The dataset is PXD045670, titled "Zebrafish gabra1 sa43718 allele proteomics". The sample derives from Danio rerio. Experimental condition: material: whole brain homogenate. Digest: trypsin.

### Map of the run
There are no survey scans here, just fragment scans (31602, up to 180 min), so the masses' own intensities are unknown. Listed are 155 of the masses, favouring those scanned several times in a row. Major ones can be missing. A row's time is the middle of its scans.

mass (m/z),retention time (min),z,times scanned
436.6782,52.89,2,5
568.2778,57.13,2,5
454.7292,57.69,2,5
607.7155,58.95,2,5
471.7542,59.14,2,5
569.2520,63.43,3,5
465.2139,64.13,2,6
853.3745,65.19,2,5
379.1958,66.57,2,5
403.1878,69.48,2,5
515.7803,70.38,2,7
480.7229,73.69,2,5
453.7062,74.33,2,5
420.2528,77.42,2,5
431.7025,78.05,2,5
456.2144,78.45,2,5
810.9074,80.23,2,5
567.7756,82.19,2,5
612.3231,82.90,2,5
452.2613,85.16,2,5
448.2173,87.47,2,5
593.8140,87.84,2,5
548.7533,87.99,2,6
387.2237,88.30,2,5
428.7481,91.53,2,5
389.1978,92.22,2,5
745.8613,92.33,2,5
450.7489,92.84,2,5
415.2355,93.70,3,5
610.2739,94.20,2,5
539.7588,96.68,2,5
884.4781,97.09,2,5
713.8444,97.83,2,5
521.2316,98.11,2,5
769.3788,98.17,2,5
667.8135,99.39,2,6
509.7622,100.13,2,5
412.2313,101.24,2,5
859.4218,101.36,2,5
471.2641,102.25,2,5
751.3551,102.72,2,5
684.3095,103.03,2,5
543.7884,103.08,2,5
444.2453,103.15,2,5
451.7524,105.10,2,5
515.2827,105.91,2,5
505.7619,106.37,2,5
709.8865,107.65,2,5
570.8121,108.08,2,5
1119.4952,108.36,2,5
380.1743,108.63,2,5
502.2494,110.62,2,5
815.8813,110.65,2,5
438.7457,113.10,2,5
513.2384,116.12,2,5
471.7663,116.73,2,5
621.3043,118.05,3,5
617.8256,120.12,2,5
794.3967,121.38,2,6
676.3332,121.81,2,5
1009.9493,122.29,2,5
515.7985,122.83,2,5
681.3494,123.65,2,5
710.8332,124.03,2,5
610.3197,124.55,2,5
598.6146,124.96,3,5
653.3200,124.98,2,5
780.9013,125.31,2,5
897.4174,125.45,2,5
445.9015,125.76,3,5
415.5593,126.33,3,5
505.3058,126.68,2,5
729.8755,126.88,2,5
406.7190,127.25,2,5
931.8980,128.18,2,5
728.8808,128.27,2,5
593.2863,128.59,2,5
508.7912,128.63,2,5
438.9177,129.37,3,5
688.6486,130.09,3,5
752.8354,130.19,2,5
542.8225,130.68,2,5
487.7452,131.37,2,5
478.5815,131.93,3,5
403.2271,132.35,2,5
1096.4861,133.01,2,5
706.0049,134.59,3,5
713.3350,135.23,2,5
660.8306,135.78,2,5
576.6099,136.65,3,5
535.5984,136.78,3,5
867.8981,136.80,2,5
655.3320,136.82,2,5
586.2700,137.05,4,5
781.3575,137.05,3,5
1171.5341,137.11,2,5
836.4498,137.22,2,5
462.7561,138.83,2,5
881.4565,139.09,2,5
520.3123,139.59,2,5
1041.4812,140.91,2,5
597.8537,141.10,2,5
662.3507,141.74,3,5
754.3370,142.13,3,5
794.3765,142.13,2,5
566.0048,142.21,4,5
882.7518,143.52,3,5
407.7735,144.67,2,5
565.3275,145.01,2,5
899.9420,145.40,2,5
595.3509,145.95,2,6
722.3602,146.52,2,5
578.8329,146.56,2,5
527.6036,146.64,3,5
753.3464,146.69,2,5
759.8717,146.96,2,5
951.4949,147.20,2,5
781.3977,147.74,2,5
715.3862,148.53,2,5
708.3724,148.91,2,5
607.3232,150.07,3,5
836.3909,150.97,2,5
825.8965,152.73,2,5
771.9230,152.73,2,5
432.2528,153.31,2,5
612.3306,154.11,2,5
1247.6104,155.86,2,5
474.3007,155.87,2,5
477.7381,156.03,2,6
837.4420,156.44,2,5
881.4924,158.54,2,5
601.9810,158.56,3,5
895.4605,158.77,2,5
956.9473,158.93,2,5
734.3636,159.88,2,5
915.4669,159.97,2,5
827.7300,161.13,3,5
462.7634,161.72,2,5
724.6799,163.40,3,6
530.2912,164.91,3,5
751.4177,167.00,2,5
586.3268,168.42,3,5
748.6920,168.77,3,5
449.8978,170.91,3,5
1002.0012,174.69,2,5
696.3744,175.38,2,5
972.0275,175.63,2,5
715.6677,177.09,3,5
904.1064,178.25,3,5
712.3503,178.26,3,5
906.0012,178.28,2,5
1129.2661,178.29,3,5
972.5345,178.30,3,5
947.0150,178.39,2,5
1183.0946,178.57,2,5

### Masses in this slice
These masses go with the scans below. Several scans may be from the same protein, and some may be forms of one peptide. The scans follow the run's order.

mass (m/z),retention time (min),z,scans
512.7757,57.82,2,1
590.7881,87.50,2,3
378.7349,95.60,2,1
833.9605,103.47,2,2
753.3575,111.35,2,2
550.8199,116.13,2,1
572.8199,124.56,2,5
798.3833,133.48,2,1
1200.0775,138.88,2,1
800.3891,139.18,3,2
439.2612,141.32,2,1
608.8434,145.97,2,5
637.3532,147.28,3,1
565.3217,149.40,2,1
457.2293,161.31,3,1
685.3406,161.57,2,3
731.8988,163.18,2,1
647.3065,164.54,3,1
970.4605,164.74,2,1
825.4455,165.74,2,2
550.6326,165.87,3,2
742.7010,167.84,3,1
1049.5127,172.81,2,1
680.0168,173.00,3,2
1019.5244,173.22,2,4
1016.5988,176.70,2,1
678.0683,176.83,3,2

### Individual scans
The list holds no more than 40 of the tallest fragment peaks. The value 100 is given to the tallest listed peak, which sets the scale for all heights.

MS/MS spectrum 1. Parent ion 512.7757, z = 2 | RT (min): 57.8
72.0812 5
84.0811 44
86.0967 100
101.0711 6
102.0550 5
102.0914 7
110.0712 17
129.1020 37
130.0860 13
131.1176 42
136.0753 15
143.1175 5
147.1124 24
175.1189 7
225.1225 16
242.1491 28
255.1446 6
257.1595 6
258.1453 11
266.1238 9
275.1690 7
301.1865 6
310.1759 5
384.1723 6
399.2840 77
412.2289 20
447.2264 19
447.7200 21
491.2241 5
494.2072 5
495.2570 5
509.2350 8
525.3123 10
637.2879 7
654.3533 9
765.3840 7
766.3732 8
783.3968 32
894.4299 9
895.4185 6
First choice: LQEEIHQK, probability 0.90
Ion assignments: imm K-NH3 at 84.0811, imm L/I at 86.0967, imm Q at 101.0711, imm E at 102.0550, imm H at 110.0712, y1-H2O at 129.1020, y1-NH3 at 130.0860, y1 at 147.1124, b2-NH3 at 225.1225, b2 at 242.1491, y2-H2O at 257.1595, y2-NH3 at 258.1453, int. HQ at 266.1238, y2 at 275.1690, y3 at 412.2289, y7-H2O 2+ at 447.2264, y7-NH3 2+ at 447.7200, int. EEIH at 509.2350, y4 at 525.3123, y5 at 654.3533, y6-H2O at 765.3840, y6-NH3 at 766.3732, y6 at 783.3968, y7-NH3 at 894.4299

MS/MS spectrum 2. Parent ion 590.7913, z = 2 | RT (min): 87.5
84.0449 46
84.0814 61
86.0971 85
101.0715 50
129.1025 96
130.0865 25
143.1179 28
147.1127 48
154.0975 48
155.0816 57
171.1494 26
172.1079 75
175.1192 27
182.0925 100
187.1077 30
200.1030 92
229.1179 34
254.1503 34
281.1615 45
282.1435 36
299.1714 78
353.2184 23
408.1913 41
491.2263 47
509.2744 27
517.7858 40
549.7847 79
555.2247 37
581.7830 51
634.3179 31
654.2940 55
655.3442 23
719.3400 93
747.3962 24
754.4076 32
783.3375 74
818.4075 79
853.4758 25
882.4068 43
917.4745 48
First choice: QAVVEVM[+15.9949]NM[+15.9949]K, probability 0.99
Protein: Prefoldin subunit 5 (pfdn5, A9JT16)
Ion assignments: imm E-H2O at 84.0449, imm K-NH3 at 84.0814, a1 at 101.0715, y1-H2O at 129.1025, y1-NH3 at 130.0865, y1 at 147.1127, a2 at 172.1079, b2-H2O at 182.0925, b2 at 200.1030, int. VE at 229.1179, b3-H2O at 281.1615, b3-NH3 at 282.1435, b3 at 299.1714, y3 at 408.1913, y4-CH4SO at 491.2263, b5-H2O at 509.2744, y4 at 555.2247, precursor-H2O 2+ at 581.7830, y5 at 654.2940, y6-CH4SO at 719.3400, y6 at 783.3375, y7-CH4SO at 818.4075, y7 at 882.4068, y8-CH4SO at 917.4745

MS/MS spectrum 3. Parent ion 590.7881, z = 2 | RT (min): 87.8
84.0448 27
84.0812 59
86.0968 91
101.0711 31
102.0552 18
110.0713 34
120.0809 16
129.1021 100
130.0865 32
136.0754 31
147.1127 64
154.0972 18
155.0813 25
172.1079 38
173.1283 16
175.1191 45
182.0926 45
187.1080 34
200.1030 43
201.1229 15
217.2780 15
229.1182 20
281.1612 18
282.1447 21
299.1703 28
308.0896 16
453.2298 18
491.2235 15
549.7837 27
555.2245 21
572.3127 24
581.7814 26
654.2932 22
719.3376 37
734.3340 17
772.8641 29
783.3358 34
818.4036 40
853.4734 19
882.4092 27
Same precursor as scan 2 and at about the same time. Shared peaks include that scan's b2, b3, y1, y4, y5, y6 and y7.
First choice: QAVVEVM[+15.9949]NM[+15.9949]K, probability 0.99
Protein: Prefoldin subunit 5 (pfdn5, A9JT16)
Ion assignments: imm E-H2O at 84.0448, imm K-NH3 at 84.0812, a1 at 101.0711, imm E at 102.0552, y1-H2O at 129.1021, y1-NH3 at 130.0865, y1 at 147.1127, a2 at 172.1079, b2-H2O at 182.0926, b2 at 200.1030, b3-H2O at 281.1612, b3-NH3 at 282.1447, b3 at 299.1703, y4-CH4SO at 491.2235, y4 at 555.2245, precursor-H2O 2+ at 581.7814, y5 at 654.2932, y6-CH4SO at 719.3376, y6 at 783.3358, y7-CH4SO at 818.4036, y7 at 882.4092

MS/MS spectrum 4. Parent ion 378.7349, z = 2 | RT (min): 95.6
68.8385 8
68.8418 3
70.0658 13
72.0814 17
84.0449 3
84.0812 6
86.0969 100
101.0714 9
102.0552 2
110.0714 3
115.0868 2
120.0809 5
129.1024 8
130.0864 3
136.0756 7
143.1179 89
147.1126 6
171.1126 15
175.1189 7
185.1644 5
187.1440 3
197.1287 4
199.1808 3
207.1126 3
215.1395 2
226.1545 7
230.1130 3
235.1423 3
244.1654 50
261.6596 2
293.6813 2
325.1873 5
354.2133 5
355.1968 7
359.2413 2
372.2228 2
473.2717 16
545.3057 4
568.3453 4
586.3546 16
First choice: GLLTQPK, probability 0.99
Protein: ELAV-like protein 4 (elavl4, A0A0R4IEW8)
Ion assignments: imm P at 70.0658, imm Q-NH3 at 84.0449, imm K-NH3 at 84.0812, imm L/I at 86.0969, imm Q at 101.0714, y1-H2O at 129.1024, y1-NH3 at 130.0864, a2 at 143.1179, y1 at 147.1126, b2 at 171.1126, int. LT-CO at 187.1440, int. LT-H2O at 197.1287, int. LT at 215.1395, y2-H2O at 226.1545, int. TQ at 230.1130, y2 at 244.1654, y5 2+ at 293.6813, y3-H2O at 354.2133, y3-NH3 at 355.1968, y3 at 372.2228, y4 at 473.2717, y5-H2O at 568.3453, y5 at 586.3546

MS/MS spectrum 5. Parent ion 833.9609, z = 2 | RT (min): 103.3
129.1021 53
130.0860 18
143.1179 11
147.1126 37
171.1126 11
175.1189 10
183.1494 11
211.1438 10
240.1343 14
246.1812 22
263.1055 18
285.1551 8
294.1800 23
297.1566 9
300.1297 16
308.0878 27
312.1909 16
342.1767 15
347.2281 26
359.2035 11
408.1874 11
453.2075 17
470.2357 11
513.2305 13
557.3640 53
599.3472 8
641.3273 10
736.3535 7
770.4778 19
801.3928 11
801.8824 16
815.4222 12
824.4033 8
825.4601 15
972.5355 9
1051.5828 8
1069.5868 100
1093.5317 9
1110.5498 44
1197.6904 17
First choice: GLNGQKPSGAAEPITVK, probability 0.99
Protein: ELAV-like protein 4 (elavl4, A0A0R4IEW8)
Ion assignments: y1-H2O at 129.1021, y1-NH3 at 130.0860, a2 at 143.1179, y1 at 147.1126, b2 at 171.1126, int. PI-CO at 183.1494, int. PI at 211.1438, y2 at 246.1812, b3 at 285.1551, int. PIT-H2O at 294.1800, int. NGQ at 300.1297, int. PIT at 312.1909, b4 at 342.1767, y3 at 347.2281, b5-NH3 at 453.2075, b5 at 470.2357, int. PSGAAE at 513.2305, y5 at 557.3640, y12 2+ at 599.3472, y10 at 972.5355, y11-H2O at 1051.5828, y11 at 1069.5868, b12-NH3 at 1093.5317, b12 at 1110.5498, y12 at 1197.6904

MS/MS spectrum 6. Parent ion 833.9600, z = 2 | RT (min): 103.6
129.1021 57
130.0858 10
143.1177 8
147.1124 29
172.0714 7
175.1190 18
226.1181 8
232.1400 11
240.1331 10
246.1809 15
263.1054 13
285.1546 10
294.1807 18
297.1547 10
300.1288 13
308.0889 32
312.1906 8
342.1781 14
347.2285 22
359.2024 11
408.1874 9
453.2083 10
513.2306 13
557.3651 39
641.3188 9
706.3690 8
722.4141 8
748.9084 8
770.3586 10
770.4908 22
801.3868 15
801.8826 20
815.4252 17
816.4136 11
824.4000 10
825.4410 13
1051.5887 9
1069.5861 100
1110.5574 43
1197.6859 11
The same precursor as scan 5 and at about the same time. Shared peaks include that scan's b4, b12, y1, y2, y3, y5, y11 and y12.
First choice: GLNGQKPSGAAEPITVK, probability 0.99
Protein: ELAV-like protein 4 (elavl4, A0A0R4IEW8)
Ion assignments: y1-H2O at 129.1021, y1-NH3 at 130.0858, a2 at 143.1177, y1 at 147.1124, int. NG at 172.0714, y2 at 246.1809, b3 at 285.1546, int. PIT-H2O at 294.1807, int. NGQ at 300.1288, int. PIT at 312.1906, b4 at 342.1781, y3 at 347.2285, b5-NH3 at 453.2083, int. PSGAAE at 513.2306, y5 at 557.3651, y15 2+ at 748.9084, precursor-NH3 2+ at 825.4410, y11-H2O at 1051.5887, y11 at 1069.5861, b12 at 1110.5574, y12 at 1197.6859

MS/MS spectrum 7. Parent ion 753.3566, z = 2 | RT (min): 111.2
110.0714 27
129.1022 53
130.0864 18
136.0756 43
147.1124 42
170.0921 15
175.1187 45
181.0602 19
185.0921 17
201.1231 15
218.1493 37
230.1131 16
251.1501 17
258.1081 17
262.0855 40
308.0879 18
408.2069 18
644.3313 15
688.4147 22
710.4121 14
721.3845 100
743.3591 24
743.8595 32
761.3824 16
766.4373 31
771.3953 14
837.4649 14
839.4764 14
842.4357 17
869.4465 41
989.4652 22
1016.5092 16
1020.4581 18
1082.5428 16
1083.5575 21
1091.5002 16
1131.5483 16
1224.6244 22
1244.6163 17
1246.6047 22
First choice: NM[+15.9949]LDFPQHVSSSK, probability 0.99
Protein: Thimet oligopeptidase isoform X1 (thop1, A0AC58GQ34)
Ion assignments: imm H at 110.0714, y1-H2O at 129.1022, y1-NH3 at 130.0864, y1 at 147.1124, b2 at 262.0855, y4 at 408.2069, y6 at 644.3313, y8 at 869.4465, y9 at 1016.5092, y10 at 1131.5483, y11 at 1244.6163

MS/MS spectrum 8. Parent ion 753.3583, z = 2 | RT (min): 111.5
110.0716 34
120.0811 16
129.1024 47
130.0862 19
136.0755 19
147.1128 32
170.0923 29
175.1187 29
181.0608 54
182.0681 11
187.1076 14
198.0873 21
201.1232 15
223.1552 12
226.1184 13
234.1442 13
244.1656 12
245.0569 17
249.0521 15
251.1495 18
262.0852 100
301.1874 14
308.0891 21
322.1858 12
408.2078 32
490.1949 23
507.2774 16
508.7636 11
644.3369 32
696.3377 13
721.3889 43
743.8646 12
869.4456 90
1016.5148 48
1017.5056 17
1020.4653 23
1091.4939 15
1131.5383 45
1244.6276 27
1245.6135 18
Same precursor as scan 7 and at about the same time. Shared peaks include that scan's b2, y1, y4, y6, y8, y9, y10 and y11.
First choice: NM[+15.9949]LDFPQHVSSSK, probability 0.99
Protein: Thimet oligopeptidase isoform X1 (thop1, A0AC58GQ34)
Ion assignments: imm H at 110.0716, imm F at 120.0811, y1-H2O at 129.1024, y1-NH3 at 130.0862, y1 at 147.1128, int. VS at 187.1076, b2-CH4SO at 198.0873, int. PQ at 226.1184, y2 at 234.1442, b2-NH3 at 245.0569, b2 at 262.0852, y4 at 408.2078, b4 at 490.1949, y5 at 507.2774, y9 2+ at 508.7636, y6 at 644.3369, y12 2+ at 696.3377, y8 at 869.4456, y9 at 1016.5148, y10 at 1131.5383, y11 at 1244.6276

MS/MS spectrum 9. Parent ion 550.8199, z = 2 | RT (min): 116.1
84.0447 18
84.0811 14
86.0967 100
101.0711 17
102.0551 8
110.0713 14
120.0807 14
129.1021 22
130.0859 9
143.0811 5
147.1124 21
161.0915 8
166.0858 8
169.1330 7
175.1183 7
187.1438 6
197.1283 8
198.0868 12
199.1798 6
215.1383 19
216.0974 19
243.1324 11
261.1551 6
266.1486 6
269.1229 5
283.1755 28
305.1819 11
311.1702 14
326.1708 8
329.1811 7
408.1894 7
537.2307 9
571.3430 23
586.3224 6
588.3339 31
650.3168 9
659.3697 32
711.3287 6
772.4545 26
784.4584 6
First choice: GGTIIAPSVSAK, probability 0.99
Protein: Probable ATP-dependent RNA helicase DDX46 (ddx46, Q4TVV3)
Ion assignments: imm K-NH3 at 84.0811, imm L/I at 86.0967, y1-H2O at 129.1021, y1-NH3 at 130.0859, y1 at 147.1124, int. TI-CO at 187.1438, int. TI-H2O at 197.1283, b3-H2O at 198.0868, int. TI at 215.1383, b3 at 216.0974, y3 at 305.1819, b4-H2O at 311.1702, b4 at 329.1811, y6 at 588.3339, y7 at 659.3697, y8 at 772.4545

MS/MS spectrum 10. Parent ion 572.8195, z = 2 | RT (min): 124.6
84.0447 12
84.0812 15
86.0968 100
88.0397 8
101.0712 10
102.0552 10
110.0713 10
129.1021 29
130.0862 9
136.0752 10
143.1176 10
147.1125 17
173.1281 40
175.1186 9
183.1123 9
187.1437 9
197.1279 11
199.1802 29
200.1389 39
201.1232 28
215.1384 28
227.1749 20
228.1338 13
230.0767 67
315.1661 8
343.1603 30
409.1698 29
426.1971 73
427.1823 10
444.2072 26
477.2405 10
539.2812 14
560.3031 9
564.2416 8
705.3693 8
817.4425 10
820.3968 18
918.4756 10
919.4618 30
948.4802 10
First choice: ILVDQVTGGSR, probability 0.90
Protein: a variant or close relative of ELAV-like protein 4 (elavl4, A0A0R4IEW8)
Ion assignments: imm Q-NH3 at 84.0447, imm L/I at 86.0968, imm D at 88.0397, imm Q at 101.0712, y1 at 175.1186, a2 at 199.1802, b2 at 227.1749, int. VTGG at 315.1661, int. VDQ at 343.1603, int. DQVT at 444.2072, y5 at 477.2405, y9 at 918.4756

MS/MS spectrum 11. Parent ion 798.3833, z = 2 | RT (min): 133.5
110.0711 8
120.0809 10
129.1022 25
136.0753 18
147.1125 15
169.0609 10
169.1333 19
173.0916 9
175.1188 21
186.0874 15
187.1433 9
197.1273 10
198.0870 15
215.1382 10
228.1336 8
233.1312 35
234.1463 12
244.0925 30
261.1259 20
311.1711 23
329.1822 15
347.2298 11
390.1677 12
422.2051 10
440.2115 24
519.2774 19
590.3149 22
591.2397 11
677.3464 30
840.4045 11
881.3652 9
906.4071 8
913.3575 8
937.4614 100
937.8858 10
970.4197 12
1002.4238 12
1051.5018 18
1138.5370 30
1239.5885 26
First choice: EGGLTSNPYSAGDLSK, probability 0.99
Protein: Ubiquitin-associated protein 2-like isoform X1 (ubap2l, A0A8M2B5X1)
Ion assignments: y1-H2O at 129.1022, imm Y at 136.0753, y1 at 147.1125, b2-H2O at 169.0609, int. LT-CO at 187.1433, int. LT-H2O at 197.1273, int. LT at 215.1382, int. GGL at 228.1336, y2 at 234.1463, b3 at 244.0925, int. GGLT at 329.1822, y3 at 347.2298, b5-H2O at 440.2115, y5 at 519.2774, y6 at 590.3149, int. PYSAGD at 591.2397, y7 at 677.3464, y8 at 840.4045, y9 at 937.4614, y10 at 1051.5018, y11 at 1138.5370, y12 at 1239.5885

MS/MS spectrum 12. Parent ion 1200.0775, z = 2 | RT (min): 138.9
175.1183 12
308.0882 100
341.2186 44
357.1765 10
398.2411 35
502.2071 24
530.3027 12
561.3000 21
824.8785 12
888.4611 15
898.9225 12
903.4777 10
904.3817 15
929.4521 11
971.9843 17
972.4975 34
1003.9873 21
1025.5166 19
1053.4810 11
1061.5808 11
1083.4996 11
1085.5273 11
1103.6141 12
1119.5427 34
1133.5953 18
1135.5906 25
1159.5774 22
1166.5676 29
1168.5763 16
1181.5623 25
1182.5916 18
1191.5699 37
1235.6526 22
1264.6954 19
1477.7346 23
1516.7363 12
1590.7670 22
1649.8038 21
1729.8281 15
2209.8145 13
First choice: QTYPIM[+15.9949]GENNPLHNNVYGPPK, probability 0.99
Protein: Glutamate receptor, ionotropic, N-methyl D-aspartate-associated protein 1a (Glutamate binding) (grinaa, Q1ECY6)
Ion assignments: y3 at 341.2186, y4 at 398.2411, y5 at 561.3000, y8 at 888.4611, y16 2+ at 898.9225, y18 2+ at 1003.9873, y9 at 1025.5166, y19 2+ at 1085.5273, precursor-NH3 2+ at 1191.5699, y11 at 1235.6526, y15 at 1649.8038

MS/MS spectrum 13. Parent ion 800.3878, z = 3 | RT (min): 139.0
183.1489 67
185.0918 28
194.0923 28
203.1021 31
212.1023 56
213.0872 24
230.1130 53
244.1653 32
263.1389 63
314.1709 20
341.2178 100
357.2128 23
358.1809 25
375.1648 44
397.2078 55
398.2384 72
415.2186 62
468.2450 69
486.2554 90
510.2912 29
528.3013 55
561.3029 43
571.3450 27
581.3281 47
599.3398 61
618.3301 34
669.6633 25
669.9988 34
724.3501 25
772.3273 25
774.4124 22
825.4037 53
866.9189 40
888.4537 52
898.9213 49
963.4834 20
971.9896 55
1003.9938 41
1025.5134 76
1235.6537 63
The same neutral mass as scan 12, at another charge and at about the same time. Shared peaks include scan 12's y3, y4, y5, y8, y9, y11, y16 2+ and y18 2+.
First choice: QTYPIM[+15.9949]GENNPLHNNVYGPPK, probability 0.99
Protein: Glutamate receptor, ionotropic, N-methyl D-aspartate-associated protein 1a (Glutamate binding) (grinaa, Q1ECY6)
Ion assignments: b2-H2O at 212.1023, b2-NH3 at 213.0872, b2 at 230.1130, y2 at 244.1653, int. VY at 263.1389, y3 at 341.2178, int. PIM[+15.9949] at 358.1809, b3-H2O at 375.1648, y4 at 398.2384, y5 at 561.3029, y11 2+ at 618.3301, y18 3+ at 669.6633, y18 3+ isotope at 669.9988, y7 at 774.4124, y15 2+ at 825.4037, y16-CH4SO 2+ at 866.9189, y8 at 888.4537, y16 2+ at 898.9213, y18-CH4SO 2+ at 971.9896, y18 2+ at 1003.9938, y9 at 1025.5134, y11 at 1235.6537

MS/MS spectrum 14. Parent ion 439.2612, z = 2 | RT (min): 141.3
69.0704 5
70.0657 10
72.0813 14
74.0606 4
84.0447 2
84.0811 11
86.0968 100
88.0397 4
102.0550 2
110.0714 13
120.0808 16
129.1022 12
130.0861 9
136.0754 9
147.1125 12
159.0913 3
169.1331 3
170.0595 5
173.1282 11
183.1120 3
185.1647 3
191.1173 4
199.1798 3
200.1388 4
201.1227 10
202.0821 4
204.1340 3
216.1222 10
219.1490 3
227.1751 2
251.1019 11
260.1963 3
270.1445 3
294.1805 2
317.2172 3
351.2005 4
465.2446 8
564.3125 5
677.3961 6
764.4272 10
First choice: ISLVNGFK, probability 0.99
Protein: Mitochondrial adenyl nucleotide antiporter SLC25A24 (slc25a24, Q66L49)
Ion assignments: imm V at 72.0813, imm K-NH3 at 84.0811, imm L/I at 86.0968, imm F at 120.0808, y1-H2O at 129.1022, y1-NH3 at 130.0861, y1 at 147.1125, a2 at 173.1282, b2-H2O at 183.1120, b2 at 201.1227, y2 at 294.1805, y3 at 351.2005, y4 at 465.2446, y5 at 564.3125, y6 at 677.3961, y7 at 764.4272

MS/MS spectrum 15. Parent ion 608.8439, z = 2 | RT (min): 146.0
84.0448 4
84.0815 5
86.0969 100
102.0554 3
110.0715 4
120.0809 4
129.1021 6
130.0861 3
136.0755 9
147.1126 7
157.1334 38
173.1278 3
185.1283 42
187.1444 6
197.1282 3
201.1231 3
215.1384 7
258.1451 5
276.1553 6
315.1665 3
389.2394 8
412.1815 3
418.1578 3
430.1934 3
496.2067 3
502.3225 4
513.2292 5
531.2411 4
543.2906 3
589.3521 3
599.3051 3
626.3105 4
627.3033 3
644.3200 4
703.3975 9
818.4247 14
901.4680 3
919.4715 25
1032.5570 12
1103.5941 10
First choice: IALTDNSLIEK, probability 0.99
Protein: Large ribosomal subunit protein uL30 (rpl7, Q6Q417)
Ion assignments: imm E-H2O at 84.0448, imm K-NH3 at 84.0815, imm L/I at 86.0969, imm E at 102.0554, y1-H2O at 129.1021, y1-NH3 at 130.0861, y1 at 147.1126, a2 at 157.1334, int. SL-CO at 173.1278, b2 at 185.1283, int. LT-CO at 187.1444, int. LT-H2O at 197.1282, int. SL at 201.1231, int. LT at 215.1384, y2-H2O at 258.1451, y2 at 276.1553, int. NSL at 315.1665, y3 at 389.2394, int. TDNS at 418.1578, int. DNSL at 430.1934, y4 at 502.3225, y10-H2O 2+ at 543.2906, y5 at 589.3521, y6 at 703.3975, y7 at 818.4247, y8-H2O at 901.4680, y8 at 919.4715, y9 at 1032.5570, y10 at 1103.5941

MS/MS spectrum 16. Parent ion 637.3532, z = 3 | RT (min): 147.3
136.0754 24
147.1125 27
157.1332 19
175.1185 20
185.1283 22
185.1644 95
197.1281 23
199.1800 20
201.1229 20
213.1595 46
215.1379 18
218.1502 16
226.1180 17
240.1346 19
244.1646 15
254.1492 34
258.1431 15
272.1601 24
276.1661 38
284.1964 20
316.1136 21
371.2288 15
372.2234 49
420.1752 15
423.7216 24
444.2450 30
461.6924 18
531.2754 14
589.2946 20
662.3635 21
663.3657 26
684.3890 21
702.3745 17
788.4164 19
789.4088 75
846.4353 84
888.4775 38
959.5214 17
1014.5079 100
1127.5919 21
First choice: IVALEEKLPEGSLSPEAK, probability 0.99
Protein: Thimet oligopeptidase isoform X1 (thop1, A0AC58GQ34)
Ion assignments: y1 at 147.1125, a2 at 185.1644, y2-NH3 at 201.1229, b2 at 213.1595, y2 at 218.1502, int. GSL-H2O at 240.1346, int. GSL at 258.1431, b3 at 284.1964, int. EKL at 371.2288, y4 at 444.2450, y5 at 531.2754, y8 at 788.4164, y10 at 1014.5079, y11 at 1127.5919

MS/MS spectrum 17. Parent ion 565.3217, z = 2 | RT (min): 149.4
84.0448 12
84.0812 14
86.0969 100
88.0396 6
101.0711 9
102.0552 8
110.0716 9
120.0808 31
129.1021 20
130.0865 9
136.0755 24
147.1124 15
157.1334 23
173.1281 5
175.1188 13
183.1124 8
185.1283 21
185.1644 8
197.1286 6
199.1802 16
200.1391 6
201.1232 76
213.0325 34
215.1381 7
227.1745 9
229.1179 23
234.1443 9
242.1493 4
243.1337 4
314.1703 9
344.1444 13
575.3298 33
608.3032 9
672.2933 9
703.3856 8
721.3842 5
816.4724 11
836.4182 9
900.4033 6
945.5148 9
First choice: ALELQPGFVR, probability 0.99
Protein: Peroxisomal biogenesis factor 5 isoform X1 (pex5, A0AC58HFT8)
Ion assignments: imm E-H2O at 84.0448, imm L/I at 86.0969, imm Q at 101.0711, imm E at 102.0552, imm F at 120.0808, a2 at 157.1334, y1 at 175.1188, b2 at 185.1283, b3 at 314.1703, y5 at 575.3298, y6 at 703.3856, y7 at 816.4724, y8 at 945.5148

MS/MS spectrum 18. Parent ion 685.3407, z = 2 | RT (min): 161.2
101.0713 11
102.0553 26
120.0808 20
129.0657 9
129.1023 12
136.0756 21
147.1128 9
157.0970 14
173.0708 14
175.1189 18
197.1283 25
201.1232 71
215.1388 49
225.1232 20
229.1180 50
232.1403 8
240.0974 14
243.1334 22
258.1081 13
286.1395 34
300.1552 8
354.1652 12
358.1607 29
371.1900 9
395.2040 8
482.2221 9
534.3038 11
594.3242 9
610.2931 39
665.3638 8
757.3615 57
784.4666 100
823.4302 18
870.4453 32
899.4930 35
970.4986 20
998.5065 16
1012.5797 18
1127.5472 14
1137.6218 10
First choice: ELEQLFSQYGR, probability 0.99
Protein: ELAV-like protein 4 (elavl4, A0A0R4IEW8)
Ion assignments: imm Q at 101.0713, a1 at 102.0553, imm F at 120.0808, imm Y at 136.0756, y1 at 175.1189, a2 at 215.1388, b2-H2O at 225.1232, y2 at 232.1403, int. EQ-H2O at 240.0974, b2 at 243.1334, int. EQ at 258.1081, b3-H2O at 354.1652, int. LEQ at 371.1900, y3 at 395.2040, b4-H2O at 482.2221, y5 at 610.2931, y6 at 757.3615, y7 at 870.4453, y8 at 998.5065, y9 at 1127.5472

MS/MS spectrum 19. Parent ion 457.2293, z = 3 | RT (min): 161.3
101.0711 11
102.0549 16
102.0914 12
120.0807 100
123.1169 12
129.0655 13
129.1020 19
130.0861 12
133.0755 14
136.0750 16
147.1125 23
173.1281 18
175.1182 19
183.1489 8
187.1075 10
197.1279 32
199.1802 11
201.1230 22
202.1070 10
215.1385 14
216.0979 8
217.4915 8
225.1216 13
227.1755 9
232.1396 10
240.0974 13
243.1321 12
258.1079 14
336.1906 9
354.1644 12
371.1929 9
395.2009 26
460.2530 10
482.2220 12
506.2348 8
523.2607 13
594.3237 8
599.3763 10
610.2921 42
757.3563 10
Same neutral mass as scan 18, in a different charge state and at about the same time. The peaks in common include that scan's b2, y1, y2, y3, y5 and y6.
First choice: ELEQLFSQYGR, probability 0.99
Protein: ELAV-like protein 4 (elavl4, A0A0R4IEW8)
Ion assignments: imm Q at 101.0711, a1 at 102.0549, imm F at 120.0807, imm Y at 136.0750, y1 at 175.1182, a2 at 215.1385, int. SQ at 216.0979, b2-H2O at 225.1216, y2 at 232.1396, int. EQ-H2O at 240.0974, b2 at 243.1321, int. EQ at 258.1079, b3-H2O at 354.1644, int. LEQ at 371.1929, y3 at 395.2009, b4-H2O at 482.2220, y4-NH3 at 506.2348, y4 at 523.2607, y5 at 610.2921, y6 at 757.3563

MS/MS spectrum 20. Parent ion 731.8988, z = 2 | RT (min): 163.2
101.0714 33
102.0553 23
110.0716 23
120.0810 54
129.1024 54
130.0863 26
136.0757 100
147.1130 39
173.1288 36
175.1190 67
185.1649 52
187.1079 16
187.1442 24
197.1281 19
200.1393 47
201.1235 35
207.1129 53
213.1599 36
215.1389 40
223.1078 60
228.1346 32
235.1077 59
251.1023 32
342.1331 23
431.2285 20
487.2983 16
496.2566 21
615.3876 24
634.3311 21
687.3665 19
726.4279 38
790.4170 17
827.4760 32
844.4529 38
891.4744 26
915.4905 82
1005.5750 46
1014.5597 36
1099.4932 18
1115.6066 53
First choice: AYLTVANDVILDR, probability 0.99
Protein: Nucleosome-remodeling factor subunit BPTF isoform X1 (bptf, A0A8M3AQI5)
Ion assignments: imm Y at 136.0757, y1 at 175.1190, a2 at 207.1129, b2 at 235.1077, b4-H2O at 431.2285, y5 at 615.3876, y7 at 844.4529, y8 at 915.4905, y9 at 1014.5597, y10 at 1115.6066

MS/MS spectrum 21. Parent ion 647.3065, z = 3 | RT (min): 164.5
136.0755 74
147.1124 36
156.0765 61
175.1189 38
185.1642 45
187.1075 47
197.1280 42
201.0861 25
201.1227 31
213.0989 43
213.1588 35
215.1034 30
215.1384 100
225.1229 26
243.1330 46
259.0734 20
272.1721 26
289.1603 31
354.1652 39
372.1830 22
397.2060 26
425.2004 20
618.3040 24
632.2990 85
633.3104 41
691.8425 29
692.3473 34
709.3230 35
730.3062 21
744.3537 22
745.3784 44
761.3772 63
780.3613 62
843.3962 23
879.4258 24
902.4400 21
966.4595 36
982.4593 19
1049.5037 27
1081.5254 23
First choice: EM[+15.9949]LTQELGNYLGNAQDK, probability 0.60
Protein: Protein S100 (s100t, A0A8M1N4R7), if the peptide is right
Ion assignments: imm Y at 136.0755, y1 at 147.1124, b2-H2O at 259.0734, y3-H2O at 372.1830, y6 at 632.2990, b6-H2O at 730.3062, y7 at 745.3784, b7-H2O at 843.3962

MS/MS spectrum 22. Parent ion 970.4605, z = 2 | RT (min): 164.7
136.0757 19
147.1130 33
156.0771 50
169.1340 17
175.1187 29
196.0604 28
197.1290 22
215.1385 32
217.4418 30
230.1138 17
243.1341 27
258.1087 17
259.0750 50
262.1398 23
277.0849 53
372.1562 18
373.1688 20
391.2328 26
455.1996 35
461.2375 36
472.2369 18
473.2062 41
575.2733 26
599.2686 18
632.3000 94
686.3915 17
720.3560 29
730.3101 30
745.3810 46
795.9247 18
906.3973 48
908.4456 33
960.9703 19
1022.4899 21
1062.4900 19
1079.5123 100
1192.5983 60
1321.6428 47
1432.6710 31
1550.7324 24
First choice: EM[+15.9949]LTQELGNYLGNAQDK, probability 0.99
Protein: Protein S100 (s100t, A0A8M1N4R7)
Ion assignments: imm Y at 136.0757, y1 at 147.1130, int. LT-H2O at 197.1290, int. LT at 215.1385, int. TQ at 230.1138, int. EL at 243.1341, int. QE at 258.1087, b2-H2O at 259.0750, y2 at 262.1398, b2 at 277.0849, b3-H2O at 372.1562, y3-NH3 at 373.1688, y4 at 461.2375, int. LTQE at 472.2369, b4-H2O at 473.2062, y5 at 575.2733, y6 at 632.3000, b6-H2O at 730.3101, y7 at 745.3810, y8 at 908.4456, y9 at 1022.4899, y10-NH3 at 1062.4900, y10 at 1079.5123, y11 at 1192.5983, y12 at 1321.6428, y13-NH3 at 1432.6710, b14 at 1550.7324

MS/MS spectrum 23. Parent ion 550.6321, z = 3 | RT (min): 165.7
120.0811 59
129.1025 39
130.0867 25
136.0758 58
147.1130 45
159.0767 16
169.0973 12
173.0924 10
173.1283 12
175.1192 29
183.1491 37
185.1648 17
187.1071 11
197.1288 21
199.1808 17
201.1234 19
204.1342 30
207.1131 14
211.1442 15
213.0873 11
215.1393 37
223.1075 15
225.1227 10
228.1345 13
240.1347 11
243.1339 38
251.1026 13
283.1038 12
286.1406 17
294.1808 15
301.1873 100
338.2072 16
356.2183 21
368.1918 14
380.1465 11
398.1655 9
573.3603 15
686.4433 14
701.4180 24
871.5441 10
First choice: ELLVPLTSSM[+15.9949]YVPGK, probability 0.90
Protein: Prefoldin subunit 5 (pfdn5, A9JT16)
Ion assignments: y1-H2O at 129.1025, y1-NH3 at 130.0867, imm Y at 136.0758, y1 at 147.1130, int. PL-CO at 183.1491, y2-NH3 at 187.1071, int. VP at 197.1288, y2 at 204.1342, int. PL at 211.1442, a2 at 215.1393, b2-H2O at 225.1227, b2 at 243.1339, y3 at 301.1873, b3-H2O at 338.2072, b3 at 356.2183

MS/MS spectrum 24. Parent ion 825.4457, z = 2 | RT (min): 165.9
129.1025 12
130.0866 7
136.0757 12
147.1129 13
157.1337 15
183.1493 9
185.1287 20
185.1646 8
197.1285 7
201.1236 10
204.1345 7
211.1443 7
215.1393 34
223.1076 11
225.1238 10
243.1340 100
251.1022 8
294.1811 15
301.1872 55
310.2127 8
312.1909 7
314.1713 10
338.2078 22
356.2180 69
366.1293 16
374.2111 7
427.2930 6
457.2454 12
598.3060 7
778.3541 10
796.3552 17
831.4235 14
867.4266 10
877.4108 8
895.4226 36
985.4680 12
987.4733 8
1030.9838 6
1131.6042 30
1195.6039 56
The same neutral mass as scan 23, at another charge and at about the same time. Recurring here: scan 23's b2, b3, y1, y2 and y3.
First choice: ELLVPLTSSM[+15.9949]YVPGK, probability 0.99
Protein: Prefoldin subunit 5 (pfdn5, A9JT16)
Ion assignments: y1-H2O at 129.1025, y1-NH3 at 130.0866, imm Y at 136.0757, y1 at 147.1129, int. PL-CO at 183.1493, int. VP at 197.1285, y2 at 204.1345, int. PL at 211.1443, a2 at 215.1393, b2-H2O at 225.1238, b2 at 243.1340, int. PLT-H2O at 294.1811, y3 at 301.1872, int. LVP at 310.2127, int. PLT at 312.1909, b3-H2O at 338.2078, b3 at 356.2180, y11 2+ at 598.3060, y9 at 985.4680, y11-CH4SO at 1131.6042, y11 at 1195.6039

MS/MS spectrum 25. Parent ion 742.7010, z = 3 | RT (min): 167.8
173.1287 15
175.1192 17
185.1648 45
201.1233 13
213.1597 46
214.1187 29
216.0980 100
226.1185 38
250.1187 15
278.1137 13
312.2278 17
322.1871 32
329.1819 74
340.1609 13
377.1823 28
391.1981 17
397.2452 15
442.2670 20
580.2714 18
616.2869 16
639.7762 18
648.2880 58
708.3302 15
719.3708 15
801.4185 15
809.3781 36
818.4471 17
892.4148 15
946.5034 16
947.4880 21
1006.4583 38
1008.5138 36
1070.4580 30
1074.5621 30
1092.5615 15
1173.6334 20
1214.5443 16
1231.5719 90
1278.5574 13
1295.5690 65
First choice: TNLIVNYLPQNM[+15.9949]TQEEFR, probability 0.99
Protein: ELAV-like protein 4 (elavl4, A0A0R4IEW8)
Ion assignments: y1 at 175.1192, int. IV-CO at 185.1648, int. IV at 213.1597, int. VN at 214.1187, b2 at 216.0980, y3 2+ at 226.1185, int. NY-CO at 250.1187, int. NY at 278.1137, y2 at 322.1871, b3 at 329.1819, int. PQN at 340.1609, int. VNY at 377.1823, int. NYL at 391.1981, b4 at 442.2670, y4 at 580.2714, y10-CH4SO 2+ at 616.2869, y10-NH3 2+ at 639.7762, y10 2+ at 648.2880, y5 at 708.3302, b7-NH3 at 801.4185, y6 at 809.3781, b7 at 818.4471, y7-CH4SO at 892.4148, y8-CH4SO at 1006.4583, y8 at 1070.4580, y10-CH4SO at 1231.5719, y10 at 1295.5690

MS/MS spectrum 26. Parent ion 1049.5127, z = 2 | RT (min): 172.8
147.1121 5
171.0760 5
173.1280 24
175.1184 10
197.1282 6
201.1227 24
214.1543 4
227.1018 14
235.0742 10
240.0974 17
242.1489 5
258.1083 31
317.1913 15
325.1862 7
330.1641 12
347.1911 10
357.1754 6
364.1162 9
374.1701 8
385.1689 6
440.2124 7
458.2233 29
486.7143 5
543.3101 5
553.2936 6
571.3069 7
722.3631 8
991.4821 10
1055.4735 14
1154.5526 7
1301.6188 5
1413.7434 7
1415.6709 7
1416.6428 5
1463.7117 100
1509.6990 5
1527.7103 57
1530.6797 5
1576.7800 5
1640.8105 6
First choice: TVEQIPEFVSFEM[+15.9949]IDAAR, probability 0.99
Protein: Protein FAM162B (fam162b, A3KP48)
Ion assignments: a2 at 173.1280, y1 at 175.1184, b2 at 201.1227, int. QI-CO at 214.1543, int. PE at 227.1018, int. EQ-H2O at 240.0974, int. QI at 242.1489, int. EQ at 258.1083, y3 at 317.1913, b3 at 330.1641, int. VEQ at 357.1754, int. PEF at 374.1701, b4-H2O at 440.2124, b4 at 458.2233, a5 at 543.3101, b5-H2O at 553.2936, b5 at 571.3069, y9-CH4SO at 991.4821, y9 at 1055.4735, y10 at 1154.5526, y11 at 1301.6188, y13-CH4SO at 1463.7117, y13-H2O at 1509.6990, y13 at 1527.7103, y14 at 1640.8105

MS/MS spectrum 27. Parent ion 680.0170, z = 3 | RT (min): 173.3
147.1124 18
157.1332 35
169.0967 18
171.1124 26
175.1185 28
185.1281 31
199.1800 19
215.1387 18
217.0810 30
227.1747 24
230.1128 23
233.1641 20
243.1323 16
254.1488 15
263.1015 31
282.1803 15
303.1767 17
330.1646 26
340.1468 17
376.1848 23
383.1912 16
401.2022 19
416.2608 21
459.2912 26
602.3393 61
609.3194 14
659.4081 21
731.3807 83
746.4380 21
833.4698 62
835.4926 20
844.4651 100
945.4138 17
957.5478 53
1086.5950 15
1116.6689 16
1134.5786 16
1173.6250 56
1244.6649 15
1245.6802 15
First choice: TQLDQETEFLSSSIAQLK, probability 0.90
Protein: Prefoldin subunit 5 (pfdn5, A9JT16)
Ion assignments: y1 at 147.1124, b2 at 230.1128, y4 at 459.2912, y6 at 659.4081, y7 at 746.4380, y8 at 833.4698, b8 at 945.4138
Probably mixed in: LASELLEWIQR (2+), giving y1 at 175.1185, b2 at 185.1281, y2 at 303.1767, b4 at 401.2022, y3 at 416.2608, y4 at 602.3393, y5 at 731.3807, y6 at 844.4651, y7 at 957.5478, y8 at 1086.5950, y9 at 1173.6250, y10 at 1244.6649

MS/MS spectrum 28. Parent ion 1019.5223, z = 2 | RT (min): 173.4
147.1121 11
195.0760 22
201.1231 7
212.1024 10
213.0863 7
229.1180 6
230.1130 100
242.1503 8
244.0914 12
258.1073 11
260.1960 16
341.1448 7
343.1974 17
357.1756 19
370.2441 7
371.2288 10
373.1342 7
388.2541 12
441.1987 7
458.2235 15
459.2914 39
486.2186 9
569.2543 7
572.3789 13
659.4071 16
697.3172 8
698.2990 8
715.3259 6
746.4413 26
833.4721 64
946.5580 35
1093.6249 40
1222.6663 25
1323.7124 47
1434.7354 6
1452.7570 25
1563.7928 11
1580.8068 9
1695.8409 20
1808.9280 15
The same neutral mass as scan 27, at another charge and at about the same time. The peaks in common include scan 27's b2, y1, y4, y6, y7 and y8.
First choice: TQLDQETEFLSSSIAQLK, probability 0.99
Protein: Prefoldin subunit 5 (pfdn5, A9JT16)
Ion assignments: y1 at 147.1121, int. LS at 201.1231, b2-H2O at 212.1024, b2-NH3 at 213.0863, int. LD at 229.1180, b2 at 230.1130, int. QL at 242.1503, int. DQ at 244.0914, int. QE at 258.1073, y2 at 260.1960, b3 at 343.1974, int. QLD at 357.1756, y3-H2O at 370.2441, y3-NH3 at 371.2288, int. DQE at 373.1342, y3 at 388.2541, b4-NH3 at 441.1987, b4 at 458.2235, y4 at 459.2914, int. LDQE at 486.2186, b5-NH3 at 569.2543, y5 at 572.3789, y6 at 659.4071, b6-H2O at 697.3172, b6-NH3 at 698.2990, b6 at 715.3259, y7 at 746.4413, y8 at 833.4721, y9 at 946.5580, y10 at 1093.6249, y11 at 1222.6663, y12 at 1323.7124, y13-H2O at 1434.7354, y13 at 1452.7570, y14-NH3 at 1563.7928, y14 at 1580.8068, y15 at 1695.8409, y16 at 1808.9280

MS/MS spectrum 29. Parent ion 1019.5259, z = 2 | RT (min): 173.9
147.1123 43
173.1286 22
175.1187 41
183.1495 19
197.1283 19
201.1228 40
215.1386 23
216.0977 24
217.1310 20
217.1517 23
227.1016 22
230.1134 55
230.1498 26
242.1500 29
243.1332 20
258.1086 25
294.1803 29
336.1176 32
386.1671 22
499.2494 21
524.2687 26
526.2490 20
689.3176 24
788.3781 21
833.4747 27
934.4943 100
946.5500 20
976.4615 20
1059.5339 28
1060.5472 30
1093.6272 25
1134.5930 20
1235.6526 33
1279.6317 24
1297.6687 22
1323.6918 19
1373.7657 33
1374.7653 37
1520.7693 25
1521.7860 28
The same precursor as scan 28. Shared peaks include that scan's b2, y1, y8, y9, y10 and y12.
First choice: TQLDQETEFLSSSIAQLK, probability 0.90; TSNTLGDITSIPELADYVK as its M+1 isotope, probability 0.05
The fragments do not clearly separate these candidates.
Protein: Prefoldin subunit 5 (pfdn5, A9JT16)
Ion assignments (first sequence): y1 at 147.1123, b2 at 230.1134, y8 at 833.4747, y9 at 946.5500, y10 at 1093.6272, y12 at 1323.6918

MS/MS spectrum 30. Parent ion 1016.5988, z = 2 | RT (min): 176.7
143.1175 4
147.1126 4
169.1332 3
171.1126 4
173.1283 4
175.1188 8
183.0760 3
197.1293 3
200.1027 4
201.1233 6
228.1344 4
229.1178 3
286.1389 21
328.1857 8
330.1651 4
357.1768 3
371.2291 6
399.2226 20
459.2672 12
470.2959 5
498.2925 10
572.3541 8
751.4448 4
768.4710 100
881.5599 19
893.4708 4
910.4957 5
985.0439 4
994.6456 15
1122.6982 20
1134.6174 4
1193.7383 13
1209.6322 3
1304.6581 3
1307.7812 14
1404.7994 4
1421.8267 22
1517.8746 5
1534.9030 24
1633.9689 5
First choice: AVDLVLNNAQLIPVLGNLR, probability 0.99
Protein: Peroxiredoxin-5 (prdx5, Q502C8)
Ion assignments: a2 at 143.1175, int. PV-CO at 169.1332, b2 at 171.1126, y1 at 175.1188, int. PV at 197.1293, int. AQ at 200.1027, int. DL-CO at 201.1233, int. LN at 228.1344, int. DL at 229.1178, b3 at 286.1389, int. VDL at 328.1857, a4 at 371.2291, b4 at 399.2226, y4 at 459.2672, a5 at 470.2959, b5 at 498.2925, y5 at 572.3541, y7-NH3 at 751.4448, y7 at 768.4710, y8 at 881.5599, b9-NH3 at 893.4708, b9 at 910.4957, y9 at 994.6456, y10 at 1122.6982, b11-NH3 at 1134.6174, y11 at 1193.7383, y12 at 1307.7812, y13-NH3 at 1404.7994, y13 at 1421.8267, y14-NH3 at 1517.8746, y14 at 1534.9030, y15 at 1633.9689

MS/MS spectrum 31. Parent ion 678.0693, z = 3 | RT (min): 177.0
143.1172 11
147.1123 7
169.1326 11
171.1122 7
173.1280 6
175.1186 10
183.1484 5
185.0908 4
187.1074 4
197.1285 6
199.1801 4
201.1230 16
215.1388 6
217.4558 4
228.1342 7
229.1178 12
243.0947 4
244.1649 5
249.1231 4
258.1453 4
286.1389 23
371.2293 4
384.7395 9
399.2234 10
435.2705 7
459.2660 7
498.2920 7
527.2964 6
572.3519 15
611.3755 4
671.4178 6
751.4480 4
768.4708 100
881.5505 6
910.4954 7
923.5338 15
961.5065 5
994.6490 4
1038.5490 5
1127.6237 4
The same neutral mass as scan 30, at another charge and at about the same time. Shared peaks include scan 30's b4, b5, b9, y1, y4, y5, y7 and y8.
First choice: AVDLVLNNAQLIPVLGNLR, probability 0.99
Protein: Peroxiredoxin-5 (prdx5, Q502C8)
Ion assignments: a2 at 143.1172, int. PV-CO at 169.1326, b2 at 171.1122, y1 at 175.1186, int. PV at 197.1285, int. DL-CO at 201.1230, int. LN at 228.1342, int. DL at 229.1178, a3 at 258.1453, b3 at 286.1389, a4 at 371.2293, y7 2+ at 384.7395, b4 at 399.2234, y4 at 459.2660, b5 at 498.2920, y5 at 572.3519, b6 at 611.3755, y6 at 671.4178, y7-NH3 at 751.4480, y7 at 768.4708, y8 at 881.5505, b9 at 910.4954, b10 at 1038.5490

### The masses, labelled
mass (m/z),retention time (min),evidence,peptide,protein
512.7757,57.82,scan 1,LQEEIHQK,-
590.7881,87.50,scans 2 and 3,QAVVEVM[+15.9949]NM[+15.9949]K,pfdn5
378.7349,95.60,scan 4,GLLTQPK,elavl4
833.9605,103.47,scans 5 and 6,GLNGQKPSGAAEPITVK,elavl4
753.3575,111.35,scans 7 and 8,NM[+15.9949]LDFPQHVSSSK,thop1
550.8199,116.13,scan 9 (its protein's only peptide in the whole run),GGTIIAPSVSAK,ddx46 (rests on one peptide)
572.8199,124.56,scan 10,ILVDQVTGGSR,a variant or close relative of elavl4
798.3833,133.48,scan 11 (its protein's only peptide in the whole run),EGGLTSNPYSAGDLSK,ubap2l (rests on one peptide)
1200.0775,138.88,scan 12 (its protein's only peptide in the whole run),QTYPIM[+15.9949]GENNPLHNNVYGPPK,grinaa (rests on one peptide)
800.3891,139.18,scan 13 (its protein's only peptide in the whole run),QTYPIM[+15.9949]GENNPLHNNVYGPPK,grinaa (rests on one peptide)
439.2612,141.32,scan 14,ISLVNGFK,slc25a24
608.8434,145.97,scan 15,IALTDNSLIEK,rpl7
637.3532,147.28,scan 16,IVALEEKLPEGSLSPEAK,thop1
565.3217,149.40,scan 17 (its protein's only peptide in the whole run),ALELQPGFVR,pex5 (rests on one peptide)
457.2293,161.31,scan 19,ELEQLFSQYGR,elavl4
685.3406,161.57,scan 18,ELEQLFSQYGR,elavl4
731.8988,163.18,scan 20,AYLTVANDVILDR,bptf
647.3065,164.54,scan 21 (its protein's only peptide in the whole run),EM[+15.9949]LTQELGNYLGNAQDK (uncertain),"s100t, if the peptide is right (rests on one peptide)"
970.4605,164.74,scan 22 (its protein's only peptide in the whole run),EM[+15.9949]LTQELGNYLGNAQDK,s100t (rests on one peptide)
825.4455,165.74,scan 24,ELLVPLTSSM[+15.9949]YVPGK,pfdn5
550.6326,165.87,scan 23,ELLVPLTSSM[+15.9949]YVPGK,pfdn5
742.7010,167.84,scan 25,TNLIVNYLPQNM[+15.9949]TQEEFR,elavl4
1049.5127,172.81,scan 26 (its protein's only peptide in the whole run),TVEQIPEFVSFEM[+15.9949]IDAAR,fam162b (rests on one peptide)
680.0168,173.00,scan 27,TQLDQETEFLSSSIAQLK,pfdn5
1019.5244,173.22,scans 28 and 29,TQLDQETEFLSSSIAQLK,pfdn5
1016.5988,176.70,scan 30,AVDLVLNNAQLIPVLGNLR,prdx5
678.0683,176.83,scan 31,AVDLVLNNAQLIPVLGNLR,prdx5

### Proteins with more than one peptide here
- Scans 2, 3, 23, 24, 27, 28 and 29: 3 peptides of Prefoldin subunit 5 (pfdn5, A9JT16). These scans cover residues 18-35, 59-73 and 127-136 of its 153 residues.
- Scans 4, 5, 6, 10, 18, 19 and 25: 5 peptides of ELAV-like protein 4 (elavl4, A0A0R4IEW8) or of its close relatives.
- Scans 7, 8 and 16: 2 peptides of Thimet oligopeptidase isoform X1 (thop1, A0AC58GQ34). These scans cover residues 98-110 and 140-157 of its 707 residues.